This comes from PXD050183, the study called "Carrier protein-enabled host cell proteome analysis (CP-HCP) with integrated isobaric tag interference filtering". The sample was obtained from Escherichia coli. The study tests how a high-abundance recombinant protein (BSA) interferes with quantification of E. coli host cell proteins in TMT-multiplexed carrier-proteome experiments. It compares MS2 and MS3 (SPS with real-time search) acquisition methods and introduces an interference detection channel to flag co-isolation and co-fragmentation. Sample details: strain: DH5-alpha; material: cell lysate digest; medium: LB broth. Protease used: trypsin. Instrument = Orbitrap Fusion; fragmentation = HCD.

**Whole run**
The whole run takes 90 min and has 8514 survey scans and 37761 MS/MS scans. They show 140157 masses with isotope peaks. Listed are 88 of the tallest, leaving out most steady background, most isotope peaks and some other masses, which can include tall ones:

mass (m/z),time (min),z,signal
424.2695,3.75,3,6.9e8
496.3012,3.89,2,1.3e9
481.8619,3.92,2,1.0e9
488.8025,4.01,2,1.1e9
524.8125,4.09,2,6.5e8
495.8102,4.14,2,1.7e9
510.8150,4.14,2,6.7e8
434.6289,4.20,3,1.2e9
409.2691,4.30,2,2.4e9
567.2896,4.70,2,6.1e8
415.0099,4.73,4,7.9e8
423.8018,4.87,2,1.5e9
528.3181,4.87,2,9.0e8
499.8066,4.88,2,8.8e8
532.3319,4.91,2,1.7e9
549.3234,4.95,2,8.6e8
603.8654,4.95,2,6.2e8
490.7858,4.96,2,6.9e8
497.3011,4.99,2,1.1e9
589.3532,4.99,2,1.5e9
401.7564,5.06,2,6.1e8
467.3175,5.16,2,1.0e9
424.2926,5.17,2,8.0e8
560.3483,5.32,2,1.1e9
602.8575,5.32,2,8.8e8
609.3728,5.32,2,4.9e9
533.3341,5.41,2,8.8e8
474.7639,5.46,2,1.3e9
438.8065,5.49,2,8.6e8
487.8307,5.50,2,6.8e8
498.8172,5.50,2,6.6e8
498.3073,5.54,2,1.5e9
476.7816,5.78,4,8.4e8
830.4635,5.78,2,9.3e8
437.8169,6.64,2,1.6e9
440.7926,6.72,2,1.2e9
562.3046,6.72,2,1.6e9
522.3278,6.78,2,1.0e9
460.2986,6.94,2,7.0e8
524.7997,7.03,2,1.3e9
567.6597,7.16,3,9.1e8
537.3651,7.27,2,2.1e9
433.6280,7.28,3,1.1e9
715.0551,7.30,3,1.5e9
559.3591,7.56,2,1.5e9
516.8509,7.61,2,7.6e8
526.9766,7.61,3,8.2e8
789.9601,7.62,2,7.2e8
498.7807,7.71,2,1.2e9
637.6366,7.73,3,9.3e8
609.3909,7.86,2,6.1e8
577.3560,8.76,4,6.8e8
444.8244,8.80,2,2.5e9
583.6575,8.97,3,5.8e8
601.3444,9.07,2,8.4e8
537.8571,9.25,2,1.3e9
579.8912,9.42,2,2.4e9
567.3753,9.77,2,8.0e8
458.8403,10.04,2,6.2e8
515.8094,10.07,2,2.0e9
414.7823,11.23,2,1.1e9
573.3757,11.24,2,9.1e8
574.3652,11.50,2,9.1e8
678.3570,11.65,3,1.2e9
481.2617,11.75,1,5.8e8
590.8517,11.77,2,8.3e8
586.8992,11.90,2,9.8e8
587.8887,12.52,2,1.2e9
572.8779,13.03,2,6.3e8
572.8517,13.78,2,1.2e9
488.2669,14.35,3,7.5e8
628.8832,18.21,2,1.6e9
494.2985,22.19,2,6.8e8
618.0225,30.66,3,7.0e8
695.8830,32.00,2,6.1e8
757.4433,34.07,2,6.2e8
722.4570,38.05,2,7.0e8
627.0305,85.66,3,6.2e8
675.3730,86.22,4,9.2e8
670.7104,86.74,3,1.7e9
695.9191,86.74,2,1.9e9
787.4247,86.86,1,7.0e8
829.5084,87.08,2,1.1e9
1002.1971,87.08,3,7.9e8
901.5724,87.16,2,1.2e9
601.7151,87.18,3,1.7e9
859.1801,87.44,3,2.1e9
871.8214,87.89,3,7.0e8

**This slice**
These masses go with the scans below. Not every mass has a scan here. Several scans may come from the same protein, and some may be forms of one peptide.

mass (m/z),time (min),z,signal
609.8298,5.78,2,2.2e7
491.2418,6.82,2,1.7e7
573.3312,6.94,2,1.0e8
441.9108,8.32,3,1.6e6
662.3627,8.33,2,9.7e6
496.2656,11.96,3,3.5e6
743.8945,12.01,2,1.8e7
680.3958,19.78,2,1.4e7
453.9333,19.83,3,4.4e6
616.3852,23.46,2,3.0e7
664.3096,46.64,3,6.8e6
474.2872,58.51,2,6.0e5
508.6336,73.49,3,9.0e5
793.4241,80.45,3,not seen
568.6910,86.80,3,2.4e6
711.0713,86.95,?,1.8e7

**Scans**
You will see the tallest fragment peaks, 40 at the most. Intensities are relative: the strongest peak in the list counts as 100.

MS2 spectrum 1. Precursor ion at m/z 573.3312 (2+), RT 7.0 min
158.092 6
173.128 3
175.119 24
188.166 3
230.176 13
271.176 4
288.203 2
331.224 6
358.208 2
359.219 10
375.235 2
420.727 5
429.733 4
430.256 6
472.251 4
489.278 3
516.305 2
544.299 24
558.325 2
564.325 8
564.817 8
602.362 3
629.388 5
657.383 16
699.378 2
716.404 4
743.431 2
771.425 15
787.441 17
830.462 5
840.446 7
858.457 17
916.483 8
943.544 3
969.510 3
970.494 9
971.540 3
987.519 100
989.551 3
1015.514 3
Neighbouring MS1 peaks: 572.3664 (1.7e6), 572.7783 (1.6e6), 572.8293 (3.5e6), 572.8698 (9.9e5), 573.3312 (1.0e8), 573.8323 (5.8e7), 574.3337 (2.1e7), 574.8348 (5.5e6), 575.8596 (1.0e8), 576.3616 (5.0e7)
Annotation: 175.119 [y1 +R]; 288.203 [y2 +L]; 375.235 [y3 +S]; 489.278 [y4 +N]; 602.362 [y5 +L]; 716.404 [y6 +N]; 787.441 [y7 +A]; 359.219 [b1 +[TMT6plex]-E]; 430.256 [b2 +A]; 544.299 [b3 +N]; 657.383 [b4 +L]; 771.425 [b5 +N]; 858.457 [b6 +S]; 971.540 [b7 +L]; 158.092 [y1-NH3]; 271.176 [y2-NH3]; 358.208 [y3-NH3]; 472.251 [y4-NH3]; 699.378 [y6-NH3]; 840.446 [b6-H2O]; 331.224 [a1]; 516.305 [a3]; 629.388 [a4]; 743.431 [a5]; 830.462 [a6]; 943.544 [a7]; 564.325 [parent-H2O++]; 564.817 [parent-NH3++]
ID: [TMT6plex]-EANLNSLR (near certain)
From: L-glyceraldehyde 3-phosphate reductase (gpr, Q46851)

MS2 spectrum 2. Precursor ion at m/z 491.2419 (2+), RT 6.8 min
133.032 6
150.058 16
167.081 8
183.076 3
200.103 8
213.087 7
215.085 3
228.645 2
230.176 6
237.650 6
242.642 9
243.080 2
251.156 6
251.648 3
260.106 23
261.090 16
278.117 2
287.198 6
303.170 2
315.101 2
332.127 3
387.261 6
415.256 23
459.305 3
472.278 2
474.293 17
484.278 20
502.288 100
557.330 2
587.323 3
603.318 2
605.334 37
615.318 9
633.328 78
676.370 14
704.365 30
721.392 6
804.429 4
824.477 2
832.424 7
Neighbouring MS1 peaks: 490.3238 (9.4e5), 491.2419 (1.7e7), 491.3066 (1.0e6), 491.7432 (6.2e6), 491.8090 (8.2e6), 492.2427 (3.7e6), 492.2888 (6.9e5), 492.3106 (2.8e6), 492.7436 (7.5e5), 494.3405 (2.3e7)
Annotation: 150.058 [y1 +M]; 278.117 [y2 +Q]; 287.198 [b1 +[TMT6plex]-G]; 415.256 [b2 +Q]; 502.288 [b3 +S]; 633.328 [b4 +M]; 704.365 [b5 +A]; 832.424 [b6 +Q]; 260.106 [y2-H2O]; 261.090 [y2-NH3]; 332.127 [y3-NH3]; 484.278 [b3-H2O]; 615.318 [b4-H2O]; 387.261 [a2]; 474.293 [a3]; 605.334 [a4]; 676.370 [a5]; 804.429 [a6]; 200.103 [AQ internal]
ID: [TMT6plex]-GQSMAQM (near certain)
From: L-glyceraldehyde 3-phosphate reductase (gpr, Q46851)

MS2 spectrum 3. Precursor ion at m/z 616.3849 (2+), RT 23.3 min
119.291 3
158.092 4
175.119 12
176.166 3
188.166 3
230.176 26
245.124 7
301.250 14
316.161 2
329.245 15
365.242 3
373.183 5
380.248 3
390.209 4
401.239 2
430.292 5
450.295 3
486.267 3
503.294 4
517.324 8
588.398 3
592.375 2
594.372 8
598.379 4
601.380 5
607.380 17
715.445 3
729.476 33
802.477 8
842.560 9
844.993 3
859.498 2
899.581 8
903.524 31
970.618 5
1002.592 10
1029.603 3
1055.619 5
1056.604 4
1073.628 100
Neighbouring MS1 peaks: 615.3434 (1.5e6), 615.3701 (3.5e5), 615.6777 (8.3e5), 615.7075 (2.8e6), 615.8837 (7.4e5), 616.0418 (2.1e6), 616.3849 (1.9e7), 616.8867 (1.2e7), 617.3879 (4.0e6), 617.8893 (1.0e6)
Annotation: 175.119 [y1 +R]; 390.209 [y4 +GAS]; 503.294 [y5 +I]; 715.445 [y7 +VL]; 802.477 [y8 +S]; 903.524 [y9 +T]; 329.245 [b1 +[TMT6plex]-V]; 430.292 [b2 +T]; 517.324 [b3 +S]; 729.476 [b5 +VL]; 842.560 [b6 +I]; 899.581 [b7 +G]; 970.618 [b8 +A]; 158.092 [y1-NH3]; 245.124 [y2-NH3]; 316.161 [y3-NH3]; 373.183 [y4-NH3]; 486.267 [y5-NH3]; 598.379 [b4-H2O]; 607.380 [parent-H2O++]; 401.239 [TSVL internal]
ID: [TMT6plex]-VTSVLIGASR (near certain)
From: L-glyceraldehyde 3-phosphate reductase (gpr, Q46851)

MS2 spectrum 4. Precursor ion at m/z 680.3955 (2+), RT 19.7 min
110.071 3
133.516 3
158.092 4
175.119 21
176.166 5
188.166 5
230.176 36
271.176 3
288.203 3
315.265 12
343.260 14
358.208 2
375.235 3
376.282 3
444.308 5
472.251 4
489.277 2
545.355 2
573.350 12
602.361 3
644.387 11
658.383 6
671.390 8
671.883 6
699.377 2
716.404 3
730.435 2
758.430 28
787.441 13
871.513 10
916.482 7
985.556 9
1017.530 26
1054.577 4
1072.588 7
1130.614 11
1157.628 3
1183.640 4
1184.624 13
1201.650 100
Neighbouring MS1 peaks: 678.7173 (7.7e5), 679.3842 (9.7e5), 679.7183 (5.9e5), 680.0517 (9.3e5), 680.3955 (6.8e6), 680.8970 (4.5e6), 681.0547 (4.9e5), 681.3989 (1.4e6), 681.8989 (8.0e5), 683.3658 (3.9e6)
Relative to scan 1, the neutral mass is about 214.13 Da heavier. Recurring here: scan 1's y1, y2, y3, y4, y5, y6 and y7. Shifted by that mass: that scan's b1 to 573.350 (b3 here), b2 to 644.387 (b4 here), b3 to 758.430 (b5 here), b4 to 871.513 (b6 here), b5 to 985.556 (b7 here).
Annotation: 175.119 [y1 +R]; 288.203 [y2 +L]; 375.235 [y3 +S]; 489.277 [y4 +N]; 602.361 [y5 +L]; 716.404 [y6 +N]; 787.441 [y7 +A]; 916.482 [y8 +E]; 1017.530 [y9 +T]; 573.350 [b3 +[TMT6plex]-LTE]; 644.387 [b4 +A]; 758.430 [b5 +N]; 871.513 [b6 +L]; 985.556 [b7 +N]; 1072.588 [b8 +S]; 158.092 [y1-NH3]; 271.176 [y2-NH3]; 358.208 [y3-NH3]; 472.251 [y4-NH3]; 699.377 [y6-NH3]; 1054.577 [b8-H2O]; 671.390 [parent-H2O++]; 671.883 [parent-NH3++]
ID: [TMT6plex]-LTEANLNSLR (near certain)
From: L-glyceraldehyde 3-phosphate reductase (gpr, Q46851)

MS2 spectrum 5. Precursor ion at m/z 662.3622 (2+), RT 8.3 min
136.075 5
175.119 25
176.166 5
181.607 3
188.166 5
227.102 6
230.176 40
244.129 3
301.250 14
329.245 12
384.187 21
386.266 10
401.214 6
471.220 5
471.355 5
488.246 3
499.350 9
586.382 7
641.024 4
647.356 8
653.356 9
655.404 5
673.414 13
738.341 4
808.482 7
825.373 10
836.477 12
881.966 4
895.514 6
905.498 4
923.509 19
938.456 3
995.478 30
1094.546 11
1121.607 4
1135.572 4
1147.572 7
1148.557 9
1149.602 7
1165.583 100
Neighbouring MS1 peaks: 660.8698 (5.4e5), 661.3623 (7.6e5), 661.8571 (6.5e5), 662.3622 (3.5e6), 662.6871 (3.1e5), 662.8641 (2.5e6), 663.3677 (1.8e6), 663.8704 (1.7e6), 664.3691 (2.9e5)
Annotation: 175.119 [y1 +R]; 401.214 [y3 +PE]; 488.246 [y4 +S]; 738.341 [y6 +SY]; 825.373 [y7 +S]; 938.456 [y8 +I]; 995.478 [y9 +G]; 329.245 [b1 +[TMT6plex]-V]; 386.266 [b2 +G]; 499.350 [b3 +I]; 586.382 [b4 +S]; 673.414 [b5 +S]; 836.477 [b6 +Y]; 923.509 [b7 +S]; 1149.602 [b9 +PE]; 384.187 [y3-NH3]; 471.220 [y4-NH3]; 655.404 [b5-H2O]; 905.498 [b7-H2O]; 471.355 [a3]; 808.482 [a6]; 895.514 [a7]; 1121.607 [a9]; 653.356 [parent-H2O++]; 227.102 [PE internal]; 136.075 [imm Y]
ID: [TMT6plex]-VGISSYSPER (near certain)
From: L-glyceraldehyde 3-phosphate reductase (gpr, Q46851)

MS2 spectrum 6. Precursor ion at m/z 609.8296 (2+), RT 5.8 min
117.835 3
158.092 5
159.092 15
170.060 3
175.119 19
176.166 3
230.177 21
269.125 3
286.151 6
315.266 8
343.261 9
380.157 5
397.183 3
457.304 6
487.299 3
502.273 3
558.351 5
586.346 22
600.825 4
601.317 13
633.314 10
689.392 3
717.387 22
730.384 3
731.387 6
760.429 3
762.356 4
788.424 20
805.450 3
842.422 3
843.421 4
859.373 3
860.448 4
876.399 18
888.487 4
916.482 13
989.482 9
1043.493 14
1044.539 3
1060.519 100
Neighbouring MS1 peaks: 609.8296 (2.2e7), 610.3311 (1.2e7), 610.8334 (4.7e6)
Annotation: 175.119 [y1 +R]; 502.273 [y4 +AQQ]; 633.314 [y5 +M]; 762.356 [y6 +E]; 876.399 [y7 +N]; 343.261 [b1 +[TMT6plex]-L]; 457.304 [b2 +N]; 586.346 [b3 +E]; 717.387 [b4 +M]; 788.424 [b5 +A]; 916.482 [b6 +Q]; 1044.539 [b7 +Q]; 158.092 [y1-NH3]; 286.151 [y2-NH3]; 859.373 [y7-NH3]; 315.266 [a1]; 558.351 [a3]; 689.392 [a4]; 760.429 [a5]; 888.487 [a6]; 600.825 [parent-H2O++]; 601.317 [parent-NH3++]
ID: [TMT6plex]-LNEMAQQR (near certain)
From: L-glyceraldehyde 3-phosphate reductase (gpr, Q46851)

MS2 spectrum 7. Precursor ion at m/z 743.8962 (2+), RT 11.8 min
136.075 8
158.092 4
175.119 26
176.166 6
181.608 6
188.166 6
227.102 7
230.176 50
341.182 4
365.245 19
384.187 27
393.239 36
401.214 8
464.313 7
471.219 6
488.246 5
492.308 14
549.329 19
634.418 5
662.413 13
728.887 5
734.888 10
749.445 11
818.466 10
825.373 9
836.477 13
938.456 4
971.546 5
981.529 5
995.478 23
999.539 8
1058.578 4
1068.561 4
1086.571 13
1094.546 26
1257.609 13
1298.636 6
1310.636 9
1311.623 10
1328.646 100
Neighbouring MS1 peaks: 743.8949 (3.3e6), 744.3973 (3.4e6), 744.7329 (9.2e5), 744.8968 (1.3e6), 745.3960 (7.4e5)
Compared with scan 5, the neutral mass is about 163.07 Da heavier. Shared peaks include that scan's y1, y3, y4, y7, y8 and y9. Shifted by that mass: scan 5's b1 to 492.308 (b2 here), b2 to 549.329 (b3 here), b3 to 662.413 (b4 here), b4 to 749.445 (b5 here), b5 to 836.477 (b6 here).
Annotation: 175.119 [y1 +R]; 401.214 [y3 +PE]; 488.246 [y4 +S]; 825.373 [y7 +SSY]; 938.456 [y8 +I]; 995.478 [y9 +G]; 1094.546 [y10 +V]; 393.239 [b1 +[TMT6plex]-Y]; 492.308 [b2 +V]; 549.329 [b3 +G]; 662.413 [b4 +I]; 749.445 [b5 +S]; 836.477 [b6 +S]; 999.539 [b7 +Y]; 1086.571 [b8 +S]; 158.092 [y1-NH3]; 384.187 [y3-NH3]; 471.219 [y4-NH3]; 818.466 [b6-H2O]; 981.529 [b7-H2O]; 1068.561 [b8-H2O]; 365.245 [a1]; 464.313 [a2]; 634.418 [a4]; 971.546 [a7]; 1058.578 [a8]; 734.888 [parent-H2O++]; 227.102 [PE internal]; 136.075 [imm Y]
ID: [TMT6plex]-YVGISSYSPER (near certain)
From: L-glyceraldehyde 3-phosphate reductase (gpr, Q46851)

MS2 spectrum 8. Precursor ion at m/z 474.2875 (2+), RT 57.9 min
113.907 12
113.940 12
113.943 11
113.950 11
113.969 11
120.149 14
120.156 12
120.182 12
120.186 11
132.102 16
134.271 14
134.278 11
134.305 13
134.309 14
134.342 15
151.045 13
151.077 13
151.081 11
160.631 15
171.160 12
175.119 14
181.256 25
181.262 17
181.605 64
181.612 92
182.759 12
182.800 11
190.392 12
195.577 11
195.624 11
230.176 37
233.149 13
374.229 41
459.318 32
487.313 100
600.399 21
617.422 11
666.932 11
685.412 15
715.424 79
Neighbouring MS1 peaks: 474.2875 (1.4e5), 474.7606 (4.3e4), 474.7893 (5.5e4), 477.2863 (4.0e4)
Annotation: 132.102 [y1 +L]; 233.149 [y2 +T]; 374.229 [b2 +[TMT6plex]-SG]; 487.313 [b3 +L]; 600.399 [b4 +L]; 715.424 [b5 +D]; 459.318 [a3]
ID: [TMT6plex]-SGLLDTL (very likely)
From: L-glyceraldehyde 3-phosphate reductase (gpr, Q46851)

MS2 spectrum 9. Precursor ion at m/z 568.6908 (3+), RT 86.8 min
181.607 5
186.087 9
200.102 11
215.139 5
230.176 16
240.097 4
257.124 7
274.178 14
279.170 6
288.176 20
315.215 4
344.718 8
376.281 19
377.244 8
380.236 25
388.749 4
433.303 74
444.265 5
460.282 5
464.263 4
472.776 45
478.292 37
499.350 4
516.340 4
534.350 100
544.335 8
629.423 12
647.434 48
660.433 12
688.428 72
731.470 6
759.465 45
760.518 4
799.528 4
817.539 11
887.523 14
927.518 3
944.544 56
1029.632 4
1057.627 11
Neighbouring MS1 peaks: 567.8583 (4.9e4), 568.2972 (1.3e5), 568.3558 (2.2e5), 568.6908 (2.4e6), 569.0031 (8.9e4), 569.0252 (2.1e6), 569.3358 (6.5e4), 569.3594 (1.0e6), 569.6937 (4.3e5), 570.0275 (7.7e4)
Annotation: 376.281 [y1 +K[TMT6plex]]; 433.303 [y2 +G]; 534.350 [y3 +T]; 647.434 [y4 +L]; 760.518 [y5 +L]; 817.539 [y6 +G]; 377.244 [b1 +[TMT6plex]-F]; 478.292 [b2 +T]; 688.428 [b4 +PL]; 759.465 [b5 +A]; 887.523 [b6 +Q]; 944.544 [b7 +G]; 1057.627 [b8 +L]; 516.340 [y3-H2O]; 629.423 [y4-H2O]; 315.215 [y4-H2O++]; 799.528 [y6-H2O]; 460.282 [b2-H2O]; 927.518 [b7-NH3]; 660.433 [a4]; 731.470 [a5]; 1029.632 [a8]; 186.087 [QG internal]; 200.102 [AQ internal]; 215.139 [LT internal]; 257.124 [AQG internal]
ID: [TMT6plex]-FTPLAQGLLTGK[TMT6plex] (near certain)
From: L-glyceraldehyde 3-phosphate reductase (gpr, Q46851)

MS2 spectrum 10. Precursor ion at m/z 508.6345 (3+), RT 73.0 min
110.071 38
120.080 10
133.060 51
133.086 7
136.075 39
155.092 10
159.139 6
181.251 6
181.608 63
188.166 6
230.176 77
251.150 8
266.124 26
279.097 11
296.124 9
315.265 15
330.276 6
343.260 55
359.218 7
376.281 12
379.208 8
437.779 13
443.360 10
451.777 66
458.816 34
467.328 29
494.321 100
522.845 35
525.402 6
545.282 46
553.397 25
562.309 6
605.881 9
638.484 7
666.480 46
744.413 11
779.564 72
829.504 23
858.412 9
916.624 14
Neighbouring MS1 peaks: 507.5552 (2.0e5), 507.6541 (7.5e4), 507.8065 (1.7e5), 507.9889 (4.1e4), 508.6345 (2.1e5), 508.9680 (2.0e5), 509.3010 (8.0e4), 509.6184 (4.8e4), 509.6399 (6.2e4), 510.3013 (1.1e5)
Annotation: 133.060 [y1 +N]; 296.124 [y2 +Y]; 858.412 [y7]; 343.260 [b1 +[TMT6plex]-I]; 553.397 [b3 +PL]; 666.480 [b4 +L]; 779.564 [b5 +I]; 916.624 [b6 +H]; 458.816 [b6++]; 522.845 [b7++ +Q]; 279.097 [y2-NH3]; 605.881 [b9-H2O++]; 315.265 [a1]; 525.402 [a3]; 638.484 [a4]; 251.150 [IH internal]; 266.124 [HQ internal]; 379.208 [IHQ internal]; 110.071 [imm H]; 136.075 [imm Y]
ID: [TMT6plex]-IPLLIHQPSYN (near certain)
From: L-glyceraldehyde 3-phosphate reductase (gpr, Q46851)

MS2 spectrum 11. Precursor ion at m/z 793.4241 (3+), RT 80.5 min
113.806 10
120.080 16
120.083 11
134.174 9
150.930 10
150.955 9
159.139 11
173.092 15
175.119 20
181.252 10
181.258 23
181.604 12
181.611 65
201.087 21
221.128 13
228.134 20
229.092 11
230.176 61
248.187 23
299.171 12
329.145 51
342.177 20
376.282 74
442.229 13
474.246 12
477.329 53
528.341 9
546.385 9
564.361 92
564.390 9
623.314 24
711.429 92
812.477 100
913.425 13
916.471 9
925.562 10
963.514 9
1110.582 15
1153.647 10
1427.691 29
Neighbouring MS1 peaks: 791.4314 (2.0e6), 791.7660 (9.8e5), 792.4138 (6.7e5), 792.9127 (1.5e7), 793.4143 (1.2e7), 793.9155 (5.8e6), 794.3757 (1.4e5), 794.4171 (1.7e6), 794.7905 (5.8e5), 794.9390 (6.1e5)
Annotation: 376.282 [y1 +K[TMT6plex]]; 477.329 [y2 +T]; 564.361 [y3 +S]; 711.429 [y4 +F]; 812.477 [y5 +T]; 925.562 [y6 +L]; 1153.647 [y8 +NN]; 201.087 [b2 +AE]; 329.145 [b3 +Q]; 442.229 [b4 +L]; 913.425 [b8]; 173.092 [a2]; 228.134 [VQ internal]; 299.171 [VQA internal]; 342.177 [NVQ internal]; 120.080 [imm F]
ID: AEQLEENVQALNNLTFSTK[TMT6plex] (near certain)
From: L-glyceraldehyde 3-phosphate reductase (gpr, Q46851)

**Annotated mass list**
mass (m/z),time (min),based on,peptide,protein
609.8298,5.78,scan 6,[TMT6plex]-LNEMAQQR,gpr
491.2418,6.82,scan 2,[TMT6plex]-GQSMAQM,gpr
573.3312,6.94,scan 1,[TMT6plex]-EANLNSLR,gpr
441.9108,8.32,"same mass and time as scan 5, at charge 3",[TMT6plex]-VGISSYSPER,gpr
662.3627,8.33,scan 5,[TMT6plex]-VGISSYSPER,gpr
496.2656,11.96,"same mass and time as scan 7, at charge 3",[TMT6plex]-YVGISSYSPER,gpr
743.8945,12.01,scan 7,[TMT6plex]-YVGISSYSPER,gpr
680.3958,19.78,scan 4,[TMT6plex]-LTEANLNSLR,gpr
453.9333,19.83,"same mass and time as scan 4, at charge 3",[TMT6plex]-LTEANLNSLR,gpr
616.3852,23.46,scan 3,[TMT6plex]-VTSVLIGASR,gpr
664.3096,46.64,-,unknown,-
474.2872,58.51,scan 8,[TMT6plex]-SGLLDTL,gpr
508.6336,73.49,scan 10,[TMT6plex]-IPLLIHQPSYN,gpr
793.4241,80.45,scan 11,AEQLEENVQALNNLTFSTK[TMT6plex],gpr
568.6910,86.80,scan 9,[TMT6plex]-FTPLAQGLLTGK[TMT6plex],gpr
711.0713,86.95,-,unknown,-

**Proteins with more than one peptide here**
- Scans 1, 2, 3, 4, 5, 6, 7, 8, 9, 10 and 11: 11 peptides of L-glyceraldehyde 3-phosphate reductase (gpr, Q46851). These scans cover residues 164-174, 187-197, 206-212, 222-233, 259-268, 270-284 and 295-323 of its 346 residues.